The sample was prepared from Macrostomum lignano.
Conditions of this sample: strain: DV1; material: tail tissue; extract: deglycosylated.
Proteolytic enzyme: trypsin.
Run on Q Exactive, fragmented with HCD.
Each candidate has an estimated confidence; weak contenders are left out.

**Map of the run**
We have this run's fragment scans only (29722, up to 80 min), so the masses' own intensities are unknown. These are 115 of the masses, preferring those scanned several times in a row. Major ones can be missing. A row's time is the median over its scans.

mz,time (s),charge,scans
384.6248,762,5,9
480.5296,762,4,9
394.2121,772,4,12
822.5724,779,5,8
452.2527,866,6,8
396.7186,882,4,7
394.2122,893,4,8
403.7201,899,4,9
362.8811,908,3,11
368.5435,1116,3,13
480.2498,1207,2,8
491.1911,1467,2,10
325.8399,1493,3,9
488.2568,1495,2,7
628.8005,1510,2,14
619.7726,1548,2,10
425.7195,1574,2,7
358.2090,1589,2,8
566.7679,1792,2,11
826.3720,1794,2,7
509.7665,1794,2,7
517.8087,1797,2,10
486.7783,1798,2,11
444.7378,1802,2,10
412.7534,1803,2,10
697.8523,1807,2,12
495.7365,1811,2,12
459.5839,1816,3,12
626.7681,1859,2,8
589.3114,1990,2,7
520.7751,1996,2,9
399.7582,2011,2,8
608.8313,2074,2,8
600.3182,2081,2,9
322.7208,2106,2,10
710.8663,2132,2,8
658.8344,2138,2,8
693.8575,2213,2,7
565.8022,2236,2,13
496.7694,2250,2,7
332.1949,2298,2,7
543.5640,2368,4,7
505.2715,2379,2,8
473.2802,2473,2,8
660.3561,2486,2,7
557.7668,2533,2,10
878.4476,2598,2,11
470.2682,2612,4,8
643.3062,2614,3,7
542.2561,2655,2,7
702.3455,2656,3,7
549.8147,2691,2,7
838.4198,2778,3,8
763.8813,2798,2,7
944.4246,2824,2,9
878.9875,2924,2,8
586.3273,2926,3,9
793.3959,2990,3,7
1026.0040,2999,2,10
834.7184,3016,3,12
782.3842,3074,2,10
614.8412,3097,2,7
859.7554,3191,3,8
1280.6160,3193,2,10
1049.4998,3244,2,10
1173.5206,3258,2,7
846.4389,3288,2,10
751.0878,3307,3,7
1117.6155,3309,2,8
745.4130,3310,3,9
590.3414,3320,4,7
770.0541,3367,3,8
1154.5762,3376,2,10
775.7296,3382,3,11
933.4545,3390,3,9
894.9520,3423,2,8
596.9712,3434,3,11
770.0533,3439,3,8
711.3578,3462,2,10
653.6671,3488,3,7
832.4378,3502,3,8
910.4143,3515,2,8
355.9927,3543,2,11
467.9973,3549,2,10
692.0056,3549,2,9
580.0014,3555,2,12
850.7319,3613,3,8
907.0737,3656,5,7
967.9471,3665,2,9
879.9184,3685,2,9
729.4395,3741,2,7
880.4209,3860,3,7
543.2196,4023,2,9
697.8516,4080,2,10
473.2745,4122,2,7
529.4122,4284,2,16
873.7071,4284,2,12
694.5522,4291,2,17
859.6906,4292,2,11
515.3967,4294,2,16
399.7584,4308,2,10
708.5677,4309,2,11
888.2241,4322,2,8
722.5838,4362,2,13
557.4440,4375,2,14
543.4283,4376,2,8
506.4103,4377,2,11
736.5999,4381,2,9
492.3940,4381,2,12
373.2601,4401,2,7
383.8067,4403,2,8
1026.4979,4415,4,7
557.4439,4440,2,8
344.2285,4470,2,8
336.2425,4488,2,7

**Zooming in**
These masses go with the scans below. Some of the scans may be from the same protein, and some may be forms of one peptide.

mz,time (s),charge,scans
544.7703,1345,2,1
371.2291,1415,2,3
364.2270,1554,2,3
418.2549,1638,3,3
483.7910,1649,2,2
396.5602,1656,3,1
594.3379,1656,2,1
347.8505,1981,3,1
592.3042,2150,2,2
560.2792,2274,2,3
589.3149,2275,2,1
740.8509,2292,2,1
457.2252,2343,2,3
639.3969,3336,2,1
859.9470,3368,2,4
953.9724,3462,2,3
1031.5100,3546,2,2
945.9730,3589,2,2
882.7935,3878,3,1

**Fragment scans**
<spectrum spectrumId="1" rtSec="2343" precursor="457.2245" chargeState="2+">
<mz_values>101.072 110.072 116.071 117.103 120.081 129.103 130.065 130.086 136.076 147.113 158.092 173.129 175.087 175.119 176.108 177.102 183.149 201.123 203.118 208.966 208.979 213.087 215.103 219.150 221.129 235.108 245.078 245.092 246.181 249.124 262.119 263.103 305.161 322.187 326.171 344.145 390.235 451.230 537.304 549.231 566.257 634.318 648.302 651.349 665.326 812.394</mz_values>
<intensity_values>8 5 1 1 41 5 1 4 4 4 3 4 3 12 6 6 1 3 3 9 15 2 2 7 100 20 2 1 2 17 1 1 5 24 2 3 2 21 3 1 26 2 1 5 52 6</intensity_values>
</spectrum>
Proposed sequence: TFVDEFR - 99%
Fragment annotation: 120.081 = imm F; 158.092 = y1-NH3; 175.119 = y1; 215.103 = VD internal; 221.129 = a2; 245.078 = DE internal; 249.124 = b2; 305.161 = y2-NH3; 322.187 = y2; 344.145 = VDE internal; 451.230 = y3; 549.231 = y4-NH3; 566.257 = y4; 648.302 = y5-NH3; 665.326 = y5; 812.394 = y6

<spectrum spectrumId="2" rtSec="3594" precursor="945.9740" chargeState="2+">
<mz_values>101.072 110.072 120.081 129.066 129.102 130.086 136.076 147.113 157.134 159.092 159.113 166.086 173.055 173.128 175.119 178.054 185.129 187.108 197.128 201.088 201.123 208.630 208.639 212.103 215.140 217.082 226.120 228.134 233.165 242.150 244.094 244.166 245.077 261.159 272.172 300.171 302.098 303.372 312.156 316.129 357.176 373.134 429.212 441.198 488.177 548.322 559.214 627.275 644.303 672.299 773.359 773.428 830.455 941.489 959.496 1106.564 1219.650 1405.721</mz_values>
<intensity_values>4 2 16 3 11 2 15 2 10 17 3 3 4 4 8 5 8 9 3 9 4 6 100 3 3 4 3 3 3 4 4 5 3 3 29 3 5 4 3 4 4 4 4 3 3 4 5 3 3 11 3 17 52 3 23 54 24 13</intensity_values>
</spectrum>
Proposed sequence: IAGDEWLFEGPGAYIPR - 99%
Fragment annotation: 101.072 = AG-CO internal; 120.081 = imm F; 129.066 = AG internal; 136.076 = imm Y; 157.134 = a2; 159.092 = imm W; 173.055 = GD internal; 175.119 = y1; 185.129 = b2; 212.103 = GPG internal; 217.082 = DE-CO internal; 226.120 = PGA internal; 233.165 = LF-CO internal; 242.150 = b3; 244.094 = AGD internal; 245.077 = DE internal; 261.159 = LF internal; 272.172 = y2; 300.171 = WL internal; 302.098 = GDE internal; 316.129 = EW internal; 357.176 = b4; 373.134 = AGDE internal; 429.212 = EWL internal; 488.177 = GDEW internal; 548.322 = y4; 644.303 = a6; 672.299 = b6; 773.428 = y7; 830.455 = y8; 941.489 = y9-H2O; 959.496 = y9; 1106.564 = y10; 1219.650 = y11; 1405.721 = y12

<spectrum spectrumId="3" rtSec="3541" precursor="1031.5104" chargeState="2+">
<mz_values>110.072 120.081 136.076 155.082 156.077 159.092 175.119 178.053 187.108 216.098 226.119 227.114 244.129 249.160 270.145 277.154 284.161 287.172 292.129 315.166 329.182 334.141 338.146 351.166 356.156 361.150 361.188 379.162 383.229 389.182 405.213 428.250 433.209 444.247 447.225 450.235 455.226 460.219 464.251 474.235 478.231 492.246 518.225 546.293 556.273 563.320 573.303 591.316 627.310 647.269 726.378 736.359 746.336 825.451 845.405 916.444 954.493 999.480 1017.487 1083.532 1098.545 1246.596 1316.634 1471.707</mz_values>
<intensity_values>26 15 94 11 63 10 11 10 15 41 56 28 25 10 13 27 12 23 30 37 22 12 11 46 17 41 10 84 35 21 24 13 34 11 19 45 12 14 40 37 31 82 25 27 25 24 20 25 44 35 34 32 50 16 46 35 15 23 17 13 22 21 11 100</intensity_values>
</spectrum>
Proposed sequence: VSGAYLPGAYEEVVATVEAH - 99%
Fragment annotation: 110.072 = imm H; 136.076 = imm Y; 155.082 = PG internal; 156.077 = y1; 187.108 = b2; 216.098 = SGA internal; 226.119 = b3-H2O; 227.114 = y2; 244.129 = b3; 249.160 = YL-CO internal; 277.154 = YL internal; 287.172 = a4; 292.129 = GAY internal; 315.166 = b4; 338.146 = y3-H2O; 356.156 = y3; 379.162 = SGAY internal; 389.182 = PGAY internal; 405.213 = GAYL internal; 450.235 = a5; 455.226 = y4; 460.219 = b5-H2O; 478.231 = b5; 518.225 = PGAYE internal; 556.273 = y5; 563.320 = a6; 573.303 = b6-H2O; 591.316 = b6; 627.310 = y6; 647.269 = PGAYEE internal; 726.378 = y7; 736.359 = y14²⁺; 825.451 = y8; 954.493 = y9; 1083.532 = y10; 1246.596 = y11; 1471.707 = y14

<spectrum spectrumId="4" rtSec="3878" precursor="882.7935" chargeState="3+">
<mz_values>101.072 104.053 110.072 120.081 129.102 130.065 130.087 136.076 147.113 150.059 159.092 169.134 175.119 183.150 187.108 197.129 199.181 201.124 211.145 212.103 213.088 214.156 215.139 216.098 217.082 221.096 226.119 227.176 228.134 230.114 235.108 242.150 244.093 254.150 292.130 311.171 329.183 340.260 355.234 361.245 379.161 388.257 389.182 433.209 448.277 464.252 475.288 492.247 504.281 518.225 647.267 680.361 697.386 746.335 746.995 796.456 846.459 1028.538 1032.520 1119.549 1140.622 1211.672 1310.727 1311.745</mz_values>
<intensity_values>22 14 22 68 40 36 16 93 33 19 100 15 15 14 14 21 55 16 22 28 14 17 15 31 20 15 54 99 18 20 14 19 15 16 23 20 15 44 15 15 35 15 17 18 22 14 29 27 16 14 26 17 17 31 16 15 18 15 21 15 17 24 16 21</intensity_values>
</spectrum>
Proposed sequence: QLIDQVVQTALSETSDAEEISAAVK picked at isotope +1 - 90%
Fragment annotation: 101.072 = a1; 129.102 = y1-H2O; 130.087 = y1-NH3; 147.113 = y1; 214.156 = a2; 242.150 = b2; 355.234 = b3; 388.257 = y4; 475.288 = y5; 680.361 = b6-NH3; 697.386 = b6; 796.456 = b7; 846.459 = y8; 1032.520 = y10; 1119.549 = y11

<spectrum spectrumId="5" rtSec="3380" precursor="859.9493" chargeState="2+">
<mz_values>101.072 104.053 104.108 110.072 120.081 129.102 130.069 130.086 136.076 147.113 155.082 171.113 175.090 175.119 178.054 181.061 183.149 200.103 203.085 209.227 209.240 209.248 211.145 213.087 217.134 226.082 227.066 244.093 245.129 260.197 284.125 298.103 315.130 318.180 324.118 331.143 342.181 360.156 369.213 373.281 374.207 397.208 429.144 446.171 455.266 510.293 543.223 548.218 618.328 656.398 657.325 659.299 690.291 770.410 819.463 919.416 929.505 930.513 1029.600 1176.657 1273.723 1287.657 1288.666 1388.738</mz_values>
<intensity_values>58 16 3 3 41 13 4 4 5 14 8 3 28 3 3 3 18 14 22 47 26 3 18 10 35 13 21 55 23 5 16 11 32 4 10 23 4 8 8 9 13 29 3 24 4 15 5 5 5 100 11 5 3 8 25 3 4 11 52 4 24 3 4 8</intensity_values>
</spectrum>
Proposed sequence: MAQDPFPLYPGEILK - 99%
Fragment annotation: 101.072 = imm Q; 104.053 = imm M; 120.081 = imm F; 129.102 = y1-H2O; 130.086 = y1-NH3; 136.076 = imm Y; 147.113 = y1; 155.082 = PG internal; 175.090 = a2; 183.149 = PL-CO internal; 200.103 = AQ internal; 203.085 = b2; 211.145 = PL internal; 213.087 = DP internal; 217.134 = PF-CO internal; 244.093 = QD internal; 245.129 = PF internal; 260.197 = y2; 284.125 = PGE internal; 315.130 = AQD internal; 331.143 = b3; 342.181 = PFP internal; 360.156 = DPF internal; 373.281 = y3; 374.207 = PLY internal; 397.208 = PGEI internal; 429.144 = b4-NH3; 446.171 = b4; 455.266 = PFPL internal; 510.293 = PGEIL internal; 543.223 = b5; 618.328 = PFPLY internal; 656.398 = y6; 657.325 = PLYPGE internal; 690.291 = b6; 819.463 = y7; 1029.600 = y9; 1176.657 = y10; 1273.723 = y11; 1388.738 = y12

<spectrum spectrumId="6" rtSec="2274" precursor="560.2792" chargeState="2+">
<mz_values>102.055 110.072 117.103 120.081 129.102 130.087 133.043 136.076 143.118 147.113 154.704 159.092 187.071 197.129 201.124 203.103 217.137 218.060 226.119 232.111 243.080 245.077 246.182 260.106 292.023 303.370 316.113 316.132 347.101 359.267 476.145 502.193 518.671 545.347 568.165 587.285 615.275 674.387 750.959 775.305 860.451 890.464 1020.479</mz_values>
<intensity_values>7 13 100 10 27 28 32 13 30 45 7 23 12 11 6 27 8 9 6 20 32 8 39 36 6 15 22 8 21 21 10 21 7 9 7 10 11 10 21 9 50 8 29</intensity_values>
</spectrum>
Proposed sequence: VC[+57.0215]GEEWIVK - 99%
Fragment annotation: 102.055 = imm E; 129.102 = y1-H2O; 130.087 = y1-NH3; 133.043 = imm C(cam); 147.113 = y1; 159.092 = imm W; 232.111 = a2; 246.182 = y2; 260.106 = b2; 316.113 = GEE internal; 347.101 = C[+57.0215]GE internal; 359.267 = y3; 476.145 = C[+57.0215]GEE internal; 502.193 = GEEW internal; 545.347 = y4; 674.387 = y5; 860.451 = y7; 1020.479 = y8

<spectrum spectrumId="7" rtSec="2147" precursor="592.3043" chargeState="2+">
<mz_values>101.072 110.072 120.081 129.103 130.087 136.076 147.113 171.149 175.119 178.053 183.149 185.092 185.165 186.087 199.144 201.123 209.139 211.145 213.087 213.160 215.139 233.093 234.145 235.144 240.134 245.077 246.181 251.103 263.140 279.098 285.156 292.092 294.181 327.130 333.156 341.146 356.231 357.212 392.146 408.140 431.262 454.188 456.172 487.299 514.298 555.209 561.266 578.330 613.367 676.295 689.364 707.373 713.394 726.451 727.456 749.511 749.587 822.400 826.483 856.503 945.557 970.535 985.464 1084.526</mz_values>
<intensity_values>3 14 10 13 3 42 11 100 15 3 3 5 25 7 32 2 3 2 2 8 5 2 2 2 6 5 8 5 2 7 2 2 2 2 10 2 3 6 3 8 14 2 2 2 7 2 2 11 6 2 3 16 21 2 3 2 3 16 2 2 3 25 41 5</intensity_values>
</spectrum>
Proposed sequence: VVYDEFGQVK - 99%
Fragment annotation: 101.072 = imm Q; 120.081 = imm F; 129.103 = y1-H2O; 130.087 = y1-NH3; 136.076 = imm Y; 147.113 = y1; 171.149 = a2; 186.087 = GQ internal; 199.144 = b2; 235.144 = VY-CO internal; 245.077 = DE internal; 246.181 = y2; 251.103 = YD-CO internal; 263.140 = VY internal; 279.098 = YD internal; 285.156 = GQV internal; 333.156 = FGQ internal; 356.231 = y3-H2O; 357.212 = y3-NH3; 392.146 = DEF internal; 408.140 = YDE internal; 431.262 = y4; 555.209 = YDEF internal; 578.330 = y5; 689.364 = y6-H2O; 707.373 = y6; 822.400 = y7; 985.464 = y8; 1084.526 = y9

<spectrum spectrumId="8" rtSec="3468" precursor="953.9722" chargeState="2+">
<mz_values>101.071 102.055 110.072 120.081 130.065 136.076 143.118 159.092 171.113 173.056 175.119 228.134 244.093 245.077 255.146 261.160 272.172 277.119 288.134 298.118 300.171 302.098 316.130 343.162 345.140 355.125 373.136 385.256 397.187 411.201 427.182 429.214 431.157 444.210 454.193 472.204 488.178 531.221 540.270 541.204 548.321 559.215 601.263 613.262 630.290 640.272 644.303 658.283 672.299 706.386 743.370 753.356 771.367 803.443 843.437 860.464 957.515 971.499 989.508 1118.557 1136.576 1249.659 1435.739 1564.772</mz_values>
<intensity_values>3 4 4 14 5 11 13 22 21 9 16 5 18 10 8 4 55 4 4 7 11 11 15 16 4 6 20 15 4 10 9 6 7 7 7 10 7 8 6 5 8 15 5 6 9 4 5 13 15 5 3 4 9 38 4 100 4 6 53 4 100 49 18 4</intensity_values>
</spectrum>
Proposed sequence: VAGDEWLFEGPGTYLPR - 99%
Fragment annotation: 102.055 = imm E; 120.081 = imm F; 136.076 = imm Y; 143.118 = a2; 159.092 = imm W; 171.113 = b2; 173.056 = GD internal; 175.119 = y1; 228.134 = b3; 244.093 = AGD internal; 245.077 = DE internal; 255.146 = y2-NH3; 261.160 = LF internal; 272.172 = y2; 277.119 = FE internal; 288.134 = EW-CO internal; 298.118 = EW-H2O internal; 300.171 = WL internal; 302.098 = GDE internal; 316.130 = EW internal; 343.162 = b4; 373.136 = AGDE internal; 385.256 = y3; 411.201 = EWL-H2O internal; 429.214 = EWL internal; 431.157 = DEW internal; 444.210 = a5; 454.193 = b5-H2O; 472.204 = b5; 488.178 = GDEW internal; 548.321 = y4; 630.290 = a6; 640.272 = b6-H2O; 658.283 = b6; 706.386 = y6; 743.370 = a7; 753.356 = b7-H2O; 771.367 = b7; 803.443 = y7; 843.437 = y8-NH3; 860.464 = y8; 971.499 = y9-H2O; 989.508 = y9; 1118.557 = y10-H2O; 1136.576 = y10; 1249.659 = y11; 1435.739 = y12; 1564.772 = y13

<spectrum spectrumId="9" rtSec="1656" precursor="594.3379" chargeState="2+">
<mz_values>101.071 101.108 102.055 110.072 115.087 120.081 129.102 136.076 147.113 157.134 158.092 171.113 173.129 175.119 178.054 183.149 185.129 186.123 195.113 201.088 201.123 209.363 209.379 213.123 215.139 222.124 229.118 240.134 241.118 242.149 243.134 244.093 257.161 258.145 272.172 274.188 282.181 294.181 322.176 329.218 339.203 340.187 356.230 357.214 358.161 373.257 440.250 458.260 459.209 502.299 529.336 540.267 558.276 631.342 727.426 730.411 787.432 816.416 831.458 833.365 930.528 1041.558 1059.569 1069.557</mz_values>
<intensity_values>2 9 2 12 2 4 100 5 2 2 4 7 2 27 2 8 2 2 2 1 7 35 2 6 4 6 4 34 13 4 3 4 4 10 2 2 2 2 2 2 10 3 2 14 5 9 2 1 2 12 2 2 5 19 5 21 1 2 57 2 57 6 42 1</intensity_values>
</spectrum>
Proposed sequence: KEVTVEEVVR - 99%
Fragment annotation: 101.108 = a1; 102.055 = imm E; 158.092 = y1-NH3; 173.129 = VT-CO internal; 175.119 = y1; 201.123 = VT internal; 229.118 = EV internal; 240.134 = b2-H2O; 241.118 = b2-NH3; 257.161 = y2-NH3; 258.145 = b2; 274.188 = y2; 329.218 = a3; 339.203 = b3-H2O; 340.187 = b3-NH3; 356.230 = y3-NH3; 357.214 = b3; 358.161 = VEE internal; 373.257 = y3; 440.250 = b4-H2O; 458.260 = b4; 459.209 = TVEE internal; 502.299 = y4; 631.342 = y5; 730.411 = y6; 831.458 = y7; 930.528 = y8; 1041.558 = y9-H2O; 1059.569 = y9

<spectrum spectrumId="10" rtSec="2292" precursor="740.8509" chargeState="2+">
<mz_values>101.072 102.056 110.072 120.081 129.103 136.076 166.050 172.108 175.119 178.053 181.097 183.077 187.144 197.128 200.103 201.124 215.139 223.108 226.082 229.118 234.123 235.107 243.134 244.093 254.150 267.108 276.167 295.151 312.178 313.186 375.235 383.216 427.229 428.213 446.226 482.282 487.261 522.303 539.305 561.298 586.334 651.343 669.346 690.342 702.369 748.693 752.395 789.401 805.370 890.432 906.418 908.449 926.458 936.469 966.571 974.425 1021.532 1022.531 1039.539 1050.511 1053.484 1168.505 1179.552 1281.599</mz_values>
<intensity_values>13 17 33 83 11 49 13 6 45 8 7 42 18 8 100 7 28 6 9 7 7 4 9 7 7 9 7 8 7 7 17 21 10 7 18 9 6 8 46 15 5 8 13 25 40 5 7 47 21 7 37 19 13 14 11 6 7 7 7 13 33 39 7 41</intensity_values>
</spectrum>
Proposed sequence: AQLDFTDEADVTR - 99%
Fragment annotation: 101.072 = imm Q; 102.056 = imm E; 120.081 = imm F; 172.108 = a2; 175.119 = y1; 183.077 = b2-NH3; 200.103 = b2; 201.124 = VT internal; 229.118 = LD internal; 276.167 = y2; 313.186 = b3; 375.235 = y3; 428.213 = b4; 561.298 = y5; 690.342 = y6; 805.370 = y7; 906.418 = y8; 1053.484 = y9; 1168.505 = y10; 1281.599 = y11

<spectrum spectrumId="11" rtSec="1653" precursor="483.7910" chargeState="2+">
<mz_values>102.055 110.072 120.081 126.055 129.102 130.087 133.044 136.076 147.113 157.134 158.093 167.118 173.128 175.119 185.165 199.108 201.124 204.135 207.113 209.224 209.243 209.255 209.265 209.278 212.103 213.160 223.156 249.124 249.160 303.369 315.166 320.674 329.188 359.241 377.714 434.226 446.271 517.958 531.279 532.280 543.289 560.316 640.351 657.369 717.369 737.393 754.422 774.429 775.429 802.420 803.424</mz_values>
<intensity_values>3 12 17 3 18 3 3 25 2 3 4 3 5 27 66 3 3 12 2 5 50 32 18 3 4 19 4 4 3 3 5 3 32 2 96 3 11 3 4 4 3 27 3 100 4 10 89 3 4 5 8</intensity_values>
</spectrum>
Proposed sequence: IVPPNSALR - 99%
Fragment annotation: 158.093 = y1-NH3; 175.119 = y1; 185.165 = a2; 212.103 = PN internal; 213.160 = b2; 320.674 = y6-NH3²⁺; 329.188 = y6²⁺; 359.241 = y3; 377.714 = y7²⁺; 446.271 = y4; 543.289 = y5-NH3; 560.316 = y5; 657.369 = y6; 737.393 = y7-NH3; 754.422 = y7; 775.429 = b8-NH3

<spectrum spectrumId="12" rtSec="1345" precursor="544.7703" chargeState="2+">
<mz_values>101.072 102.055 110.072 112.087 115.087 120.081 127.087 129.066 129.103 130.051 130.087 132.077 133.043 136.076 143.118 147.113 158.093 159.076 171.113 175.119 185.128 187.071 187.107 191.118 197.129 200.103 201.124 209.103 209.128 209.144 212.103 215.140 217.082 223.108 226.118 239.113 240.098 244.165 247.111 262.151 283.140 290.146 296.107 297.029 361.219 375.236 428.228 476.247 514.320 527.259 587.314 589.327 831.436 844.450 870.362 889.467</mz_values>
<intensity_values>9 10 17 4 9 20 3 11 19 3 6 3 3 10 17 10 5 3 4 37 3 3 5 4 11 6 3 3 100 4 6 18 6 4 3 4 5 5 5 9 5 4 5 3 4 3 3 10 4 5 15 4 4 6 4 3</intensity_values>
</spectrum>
Proposed sequence: EQNQLDVSR - 99%
Fragment annotation: 101.072 = imm Q; 102.055 = a1; 112.087 = imm R-NH3; 158.093 = y1-NH3; 175.119 = y1; 240.098 = b2-H2O; 262.151 = y2; 361.219 = y3; 476.247 = y4; 589.327 = y5; 831.436 = y7

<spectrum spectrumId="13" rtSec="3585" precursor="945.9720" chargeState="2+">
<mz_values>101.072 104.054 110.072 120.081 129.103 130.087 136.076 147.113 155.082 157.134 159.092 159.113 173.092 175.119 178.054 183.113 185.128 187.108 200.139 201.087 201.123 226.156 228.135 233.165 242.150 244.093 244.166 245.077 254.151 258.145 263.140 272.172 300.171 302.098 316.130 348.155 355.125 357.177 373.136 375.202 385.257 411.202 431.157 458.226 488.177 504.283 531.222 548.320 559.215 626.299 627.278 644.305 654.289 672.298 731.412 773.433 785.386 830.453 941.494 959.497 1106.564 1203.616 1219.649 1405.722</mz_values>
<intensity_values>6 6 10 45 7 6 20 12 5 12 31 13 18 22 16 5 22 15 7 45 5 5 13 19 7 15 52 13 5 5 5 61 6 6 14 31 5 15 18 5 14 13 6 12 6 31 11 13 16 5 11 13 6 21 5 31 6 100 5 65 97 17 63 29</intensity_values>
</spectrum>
Same precursor as scan 2 and at about the same time. Recurring here: scan 2's y2, y4, y7, y8, y9, y10, y11 and y12.
Proposed sequence: IAGDEWLFEGPGAYIPR - 99%
Fragment annotation: 120.081 = imm F; 136.076 = imm Y; 155.082 = GP internal; 157.134 = a2; 159.092 = imm W; 175.119 = y1; 185.128 = b2; 242.150 = b3; 244.093 = AGD internal; 245.077 = DE internal; 272.172 = y2; 300.171 = WL internal; 302.098 = GDE internal; 316.130 = EW internal; 357.177 = b4; 373.136 = AGDE internal; 385.257 = y3; 431.157 = DEW internal; 488.177 = GDEW internal; 548.320 = y4; 644.305 = a6; 654.289 = b6-H2O; 672.298 = b6; 773.433 = y7; 785.386 = b7; 830.453 = y8; 941.494 = y9-H2O; 959.497 = y9; 1106.564 = y10; 1219.649 = y11; 1405.722 = y12

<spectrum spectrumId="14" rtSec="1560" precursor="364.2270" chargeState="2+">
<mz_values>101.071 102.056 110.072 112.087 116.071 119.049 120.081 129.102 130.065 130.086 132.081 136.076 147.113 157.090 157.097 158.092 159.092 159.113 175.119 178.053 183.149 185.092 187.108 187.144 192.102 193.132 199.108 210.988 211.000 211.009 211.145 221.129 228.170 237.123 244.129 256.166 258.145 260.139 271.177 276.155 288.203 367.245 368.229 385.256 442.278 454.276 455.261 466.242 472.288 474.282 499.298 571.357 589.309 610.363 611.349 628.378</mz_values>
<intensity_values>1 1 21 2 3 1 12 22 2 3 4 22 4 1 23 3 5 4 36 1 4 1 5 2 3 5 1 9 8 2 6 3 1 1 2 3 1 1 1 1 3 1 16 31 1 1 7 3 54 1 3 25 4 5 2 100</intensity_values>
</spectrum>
Proposed sequence: VGVSPLR - 99%
Fragment annotation: 112.087 = imm R-NH3; 129.102 = a2; 157.097 = b2; 158.092 = y1-NH3; 159.113 = VS-CO internal; 175.119 = y1; 183.149 = PL-CO internal; 185.092 = SP internal; 187.108 = VS internal; 211.145 = PL internal; 228.170 = a3; 244.129 = GVS internal; 256.166 = b3; 271.177 = y2-NH3; 288.203 = y2; 367.245 = y3-H2O; 368.229 = y3-NH3; 385.256 = y3; 454.276 = y4-H2O; 455.261 = y4-NH3; 472.288 = y4; 571.357 = y5; 610.363 = y6-H2O; 611.349 = y6-NH3; 628.378 = y6

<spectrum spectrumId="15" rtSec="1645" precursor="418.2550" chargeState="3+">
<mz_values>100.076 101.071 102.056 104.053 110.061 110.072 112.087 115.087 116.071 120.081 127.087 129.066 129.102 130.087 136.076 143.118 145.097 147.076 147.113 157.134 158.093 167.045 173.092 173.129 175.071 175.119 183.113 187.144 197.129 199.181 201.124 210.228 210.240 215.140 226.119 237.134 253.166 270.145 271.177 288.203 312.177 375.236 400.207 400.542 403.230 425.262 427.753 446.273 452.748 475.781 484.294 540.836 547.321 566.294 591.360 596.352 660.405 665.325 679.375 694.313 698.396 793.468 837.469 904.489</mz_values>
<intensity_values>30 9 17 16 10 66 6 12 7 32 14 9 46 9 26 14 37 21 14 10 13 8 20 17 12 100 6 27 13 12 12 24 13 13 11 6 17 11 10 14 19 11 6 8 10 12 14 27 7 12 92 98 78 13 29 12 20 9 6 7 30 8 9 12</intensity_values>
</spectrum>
Proposed sequence: ATIIRPNQALR - 99%
Fragment annotation: 101.071 = imm Q; 112.087 = imm R-NH3; 145.097 = a2; 158.093 = y1-NH3; 173.092 = b2; 175.119 = y1; 271.177 = y2-NH3; 288.203 = y2; 427.753 = y7²⁺; 475.781 = y8-NH3²⁺; 484.294 = y8²⁺; 540.836 = y9²⁺; 591.360 = y10²⁺; 698.396 = y6; 837.469 = y7-NH3

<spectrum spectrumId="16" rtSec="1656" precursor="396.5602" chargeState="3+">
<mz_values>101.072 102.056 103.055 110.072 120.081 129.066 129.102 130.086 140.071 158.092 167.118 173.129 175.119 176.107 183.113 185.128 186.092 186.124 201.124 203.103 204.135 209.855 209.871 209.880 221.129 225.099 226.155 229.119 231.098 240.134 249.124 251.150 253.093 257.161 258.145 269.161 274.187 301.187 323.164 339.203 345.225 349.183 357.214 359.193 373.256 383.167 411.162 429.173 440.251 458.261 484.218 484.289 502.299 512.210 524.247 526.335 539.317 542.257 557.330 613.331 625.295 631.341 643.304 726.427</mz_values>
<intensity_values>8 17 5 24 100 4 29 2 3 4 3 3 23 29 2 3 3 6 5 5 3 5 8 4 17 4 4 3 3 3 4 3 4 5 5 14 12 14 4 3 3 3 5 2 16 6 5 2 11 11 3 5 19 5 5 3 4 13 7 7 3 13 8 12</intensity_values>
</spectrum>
The same neutral mass as scan 9, in a different charge state and at about the same time. The peaks in common include scan 9's b2, b3, b4, y1, y2, y3, y4 and y5.
Proposed sequence: KEVTVEEVVR - 99%
Fragment annotation: 102.056 = imm E; 158.092 = y1-NH3; 175.119 = y1; 240.134 = b2-H2O; 257.161 = y2-NH3; 258.145 = b2; 274.187 = y2; 339.203 = b3-H2O; 357.214 = b3; 373.256 = y3; 440.251 = b4-H2O; 458.261 = b4; 484.289 = y4-H2O; 502.299 = y4; 539.317 = b5-H2O; 557.330 = b5; 613.331 = y5-H2O; 631.341 = y5

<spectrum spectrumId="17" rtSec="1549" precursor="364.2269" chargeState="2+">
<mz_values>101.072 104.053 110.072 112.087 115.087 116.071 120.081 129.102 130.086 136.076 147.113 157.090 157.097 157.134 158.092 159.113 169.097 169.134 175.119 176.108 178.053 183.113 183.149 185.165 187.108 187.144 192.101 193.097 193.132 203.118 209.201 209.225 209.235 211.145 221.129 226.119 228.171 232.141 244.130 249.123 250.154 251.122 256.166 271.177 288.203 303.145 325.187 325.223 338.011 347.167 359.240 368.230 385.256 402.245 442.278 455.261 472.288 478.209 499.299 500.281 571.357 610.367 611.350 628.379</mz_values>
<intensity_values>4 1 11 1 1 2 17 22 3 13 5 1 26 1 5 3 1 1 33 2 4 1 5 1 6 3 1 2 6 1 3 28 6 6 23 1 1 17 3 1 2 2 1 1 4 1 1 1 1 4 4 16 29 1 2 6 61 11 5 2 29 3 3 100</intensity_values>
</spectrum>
The same precursor as scan 14 and at about the same time. Recurring here: scan 14's b2, b3, y1, y2, y3, y4, y5 and y6.
Proposed sequence: VGVSPLR - 99%
Fragment annotation: 112.087 = imm R-NH3; 129.102 = a2; 157.097 = b2; 158.092 = y1-NH3; 159.113 = VS-CO internal; 169.097 = VS-H2O internal; 175.119 = y1; 183.149 = PL-CO internal; 187.108 = VS internal; 211.145 = PL internal; 226.119 = GVS-H2O internal; 228.171 = a3; 244.130 = GVS internal; 256.166 = b3; 271.177 = y2-NH3; 288.203 = y2; 325.187 = b4-H2O; 368.230 = y3-NH3; 385.256 = y3; 455.261 = y4-NH3; 472.288 = y4; 571.357 = y5; 610.367 = y6-H2O; 611.350 = y6-NH3; 628.379 = y6

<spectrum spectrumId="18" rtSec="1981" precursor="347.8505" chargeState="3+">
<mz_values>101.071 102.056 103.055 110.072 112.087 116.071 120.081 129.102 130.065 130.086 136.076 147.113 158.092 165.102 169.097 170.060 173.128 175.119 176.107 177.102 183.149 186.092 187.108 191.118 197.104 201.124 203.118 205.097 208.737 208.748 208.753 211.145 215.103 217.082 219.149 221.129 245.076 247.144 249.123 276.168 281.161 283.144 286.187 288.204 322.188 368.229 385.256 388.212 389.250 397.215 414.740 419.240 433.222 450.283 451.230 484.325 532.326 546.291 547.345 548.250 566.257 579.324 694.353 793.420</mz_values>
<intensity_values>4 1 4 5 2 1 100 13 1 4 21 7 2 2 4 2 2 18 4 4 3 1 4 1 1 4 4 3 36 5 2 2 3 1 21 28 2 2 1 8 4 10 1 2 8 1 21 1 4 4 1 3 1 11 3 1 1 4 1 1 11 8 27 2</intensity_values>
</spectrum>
Compared with scan 1, this peptide measures about 128.10 Da heavier. Shared peaks include scan 1's b2. Moved by the same mass: that scan's y2 to 450.283 (y3 here), y3 to 579.324 (y4 here), y4 to 694.353 (y5 here), y5 to 793.420 (y6 here).
Proposed sequence: TFVDEFRK - 99%
Fragment annotation: 102.056 = imm E; 112.087 = imm R-NH3; 120.081 = imm F; 129.102 = y1-H2O; 130.086 = y1-NH3; 147.113 = y1; 187.108 = VD-CO internal; 215.103 = VD internal; 217.082 = DE-CO internal; 219.149 = FV-CO internal; 221.129 = a2; 245.076 = DE internal; 247.144 = FV internal; 249.123 = b2; 281.161 = y4-H2O²⁺; 286.187 = y2-NH3; 388.212 = y6-H2O²⁺; 397.215 = y6²⁺; 433.222 = EFR internal; 450.283 = y3; 548.250 = DEFR internal; 579.324 = y4; 694.353 = y5; 793.420 = y6

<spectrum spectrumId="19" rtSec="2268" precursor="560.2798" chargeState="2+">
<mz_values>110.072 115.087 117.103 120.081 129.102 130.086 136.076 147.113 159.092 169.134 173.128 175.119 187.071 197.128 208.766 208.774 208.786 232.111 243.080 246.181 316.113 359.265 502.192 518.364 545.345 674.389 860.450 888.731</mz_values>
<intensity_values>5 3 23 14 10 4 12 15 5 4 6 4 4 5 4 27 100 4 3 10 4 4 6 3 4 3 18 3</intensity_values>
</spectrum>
Same precursor as scan 6 and at about the same time. The peaks in common include scan 6's y1, y2, y3, y4, y5 and y7.
Proposed sequence: VC[+57.0215]GEEWIVK - 99%
Fragment annotation: 129.102 = y1-H2O; 130.086 = y1-NH3; 147.113 = y1; 159.092 = imm W; 232.111 = a2; 246.181 = y2; 316.113 = GEE internal; 359.265 = y3; 502.192 = GEEW internal; 545.345 = y4; 674.389 = y5; 860.450 = y7

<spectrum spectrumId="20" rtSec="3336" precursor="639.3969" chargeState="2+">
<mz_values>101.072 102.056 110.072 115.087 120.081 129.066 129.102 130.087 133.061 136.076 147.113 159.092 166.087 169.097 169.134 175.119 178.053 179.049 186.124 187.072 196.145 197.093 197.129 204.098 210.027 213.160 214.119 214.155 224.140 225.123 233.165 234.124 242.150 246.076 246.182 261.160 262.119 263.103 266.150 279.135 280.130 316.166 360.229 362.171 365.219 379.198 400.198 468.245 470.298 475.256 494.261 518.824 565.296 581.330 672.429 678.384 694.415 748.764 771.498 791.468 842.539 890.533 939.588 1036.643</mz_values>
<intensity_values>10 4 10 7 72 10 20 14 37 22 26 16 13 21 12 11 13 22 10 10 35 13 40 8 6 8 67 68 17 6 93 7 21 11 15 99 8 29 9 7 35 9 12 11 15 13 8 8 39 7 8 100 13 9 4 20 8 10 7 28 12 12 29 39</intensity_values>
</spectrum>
Proposed sequence: QLPPAVEALLVK - 99%
Fragment annotation: 101.072 = a1; 102.056 = imm E; 129.102 = y1-H2O; 130.087 = y1-NH3; 147.113 = y1; 214.155 = a2; 224.140 = b2-H2O; 225.123 = b2-NH3; 242.150 = b2; 246.182 = y2; 266.150 = PPA internal; 365.219 = PPAV internal; 468.245 = PAVEA internal; 470.298 = y9²⁺; 494.261 = PPAVE internal; 518.824 = y10²⁺; 565.296 = PPAVEA internal; 581.330 = PAVEAL internal; 672.429 = y6; 771.498 = y7; 842.539 = y8; 939.588 = y9; 1036.643 = y10

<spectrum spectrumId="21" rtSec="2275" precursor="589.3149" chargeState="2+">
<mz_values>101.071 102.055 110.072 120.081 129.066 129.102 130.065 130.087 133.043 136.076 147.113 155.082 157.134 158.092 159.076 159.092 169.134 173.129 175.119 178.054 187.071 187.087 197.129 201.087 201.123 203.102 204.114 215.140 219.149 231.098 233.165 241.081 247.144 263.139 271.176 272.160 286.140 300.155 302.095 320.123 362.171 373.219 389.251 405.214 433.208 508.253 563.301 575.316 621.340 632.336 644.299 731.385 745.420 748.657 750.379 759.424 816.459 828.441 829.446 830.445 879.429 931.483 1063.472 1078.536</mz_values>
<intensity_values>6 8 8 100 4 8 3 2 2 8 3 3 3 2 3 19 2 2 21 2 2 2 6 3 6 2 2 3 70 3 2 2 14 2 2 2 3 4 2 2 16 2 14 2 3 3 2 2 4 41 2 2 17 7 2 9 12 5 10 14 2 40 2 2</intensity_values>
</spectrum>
Proposed sequence: FVDAIGADTIR - 99%
Fragment annotation: 101.071 = GA-CO internal; 120.081 = imm F; 129.066 = GA internal; 158.092 = y1-NH3; 159.076 = DA-CO internal; 175.119 = y1; 187.071 = DA internal; 197.129 = TI-H2O internal; 215.140 = TI internal; 219.149 = a2; 247.144 = b2; 271.176 = y2-NH3; 286.140 = VDA internal; 300.155 = DAI internal; 362.171 = b3; 389.251 = y3; 405.214 = a4; 433.208 = b4; 575.316 = y5; 632.336 = y6; 745.420 = y7; 816.459 = y8; 931.483 = y9

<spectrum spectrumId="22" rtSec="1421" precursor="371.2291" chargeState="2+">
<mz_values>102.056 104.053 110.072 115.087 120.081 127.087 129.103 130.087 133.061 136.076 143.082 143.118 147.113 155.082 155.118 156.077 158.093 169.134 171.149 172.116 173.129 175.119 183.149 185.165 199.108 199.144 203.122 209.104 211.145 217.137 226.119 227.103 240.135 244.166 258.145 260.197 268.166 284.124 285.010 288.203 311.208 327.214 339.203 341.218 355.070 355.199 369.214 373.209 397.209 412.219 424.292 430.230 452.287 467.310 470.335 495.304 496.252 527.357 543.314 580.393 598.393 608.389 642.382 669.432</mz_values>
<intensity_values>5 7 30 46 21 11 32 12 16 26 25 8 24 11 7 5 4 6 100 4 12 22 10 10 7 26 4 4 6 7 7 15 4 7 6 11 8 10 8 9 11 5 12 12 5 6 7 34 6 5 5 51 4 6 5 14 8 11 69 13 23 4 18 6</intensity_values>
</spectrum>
Proposed sequence: VVLGPEK - 99%
Fragment annotation: 102.056 = imm E; 129.103 = y1-H2O; 130.087 = y1-NH3; 147.113 = y1; 171.149 = a2; 199.144 = b2; 258.145 = y2-H2O; 268.166 = LGP internal; 284.124 = GPE internal; 355.199 = y3-H2O; 373.209 = y3; 397.209 = LGPE internal; 412.219 = y4-H2O; 430.230 = y4; 543.314 = y5; 642.382 = y6

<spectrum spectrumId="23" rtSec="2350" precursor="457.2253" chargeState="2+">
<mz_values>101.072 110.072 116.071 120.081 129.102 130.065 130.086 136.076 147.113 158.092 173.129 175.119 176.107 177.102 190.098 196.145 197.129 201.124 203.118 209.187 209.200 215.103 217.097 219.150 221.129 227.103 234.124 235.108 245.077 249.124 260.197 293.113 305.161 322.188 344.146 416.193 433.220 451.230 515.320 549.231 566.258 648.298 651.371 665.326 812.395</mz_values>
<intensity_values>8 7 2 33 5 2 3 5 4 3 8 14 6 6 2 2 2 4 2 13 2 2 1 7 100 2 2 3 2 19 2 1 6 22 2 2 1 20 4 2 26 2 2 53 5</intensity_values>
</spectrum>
Same precursor as scan 1 and at about the same time. Shared peaks include that scan's b2, y1, y2, y3, y4, y5 and y6.
Proposed sequence: TFVDEFR - 99%
Fragment annotation: 120.081 = imm F; 158.092 = y1-NH3; 175.119 = y1; 215.103 = VD internal; 221.129 = a2; 245.077 = DE internal; 249.124 = b2; 305.161 = y2-NH3; 322.188 = y2; 344.146 = VDE internal; 433.220 = y3-H2O; 451.230 = y3; 549.231 = y4-NH3; 566.258 = y4; 648.298 = y5-NH3; 665.326 = y5; 812.395 = y6

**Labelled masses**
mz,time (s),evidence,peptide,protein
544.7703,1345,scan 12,EQNQLDVSR,a variant or close relative of Major vault protein (A0A1I8JD39)
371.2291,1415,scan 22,VVLGPEK,Major vault protein (A0A1I8JD39)
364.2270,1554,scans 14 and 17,VGVSPLR,Major vault protein (A0A1I8JD39)
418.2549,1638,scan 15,ATIIRPNQALR,Major vault protein (A0A1I8JD39)
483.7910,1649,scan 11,IVPPNSALR,Major vault protein (A0A1I8JD39)
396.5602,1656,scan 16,KEVTVEEVVR,Major vault protein (A0A1I8JD39)
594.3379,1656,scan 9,KEVTVEEVVR,Major vault protein (A0A1I8JD39)
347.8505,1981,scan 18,TFVDEFRK,Major vault protein (A0A1I8JD39)
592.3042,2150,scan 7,VVYDEFGQVK,Major vault protein (A0A1I8JD39)
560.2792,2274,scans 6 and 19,VC[+57.0215]GEEWIVK,Major vault protein (A0A1I8JD39)
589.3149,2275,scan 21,FVDAIGADTIR,a variant or close relative of Major vault protein (A0A1I8JD39)
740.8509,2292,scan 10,AQLDFTDEADVTR,Major vault protein (A0A1I8JD39)
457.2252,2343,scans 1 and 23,TFVDEFR,Major vault protein (A0A1I8JD39)
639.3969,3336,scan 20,QLPPAVEALLVK,a variant or close relative of Major vault protein (A0A1I8JD39)
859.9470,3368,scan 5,MAQDPFPLYPGEILK,Major vault protein (A0A1I8JD39)
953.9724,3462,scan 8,VAGDEWLFEGPGTYLPR,Major vault protein (A0A1I8JD39)
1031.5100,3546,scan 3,VSGAYLPGAYEEVVATVEAH,Major vault protein (A0A1I8JD39)
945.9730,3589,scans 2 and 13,IAGDEWLFEGPGAYIPR,a variant or close relative of Major vault protein (A0A1I8JD39)
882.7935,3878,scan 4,QLIDQVVQTALSETSDAEEISAAVK picked at isotope +1,-

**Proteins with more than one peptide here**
- Scans 1, 2, 3, 5, 6, 7, 8, 9, 10, 11, 12, 13, 14, 15, 16, 17, 18, 19, 20, 21, 22 and 23: 17 peptides of Major vault protein (A0A1I8JD39) or of its close relatives.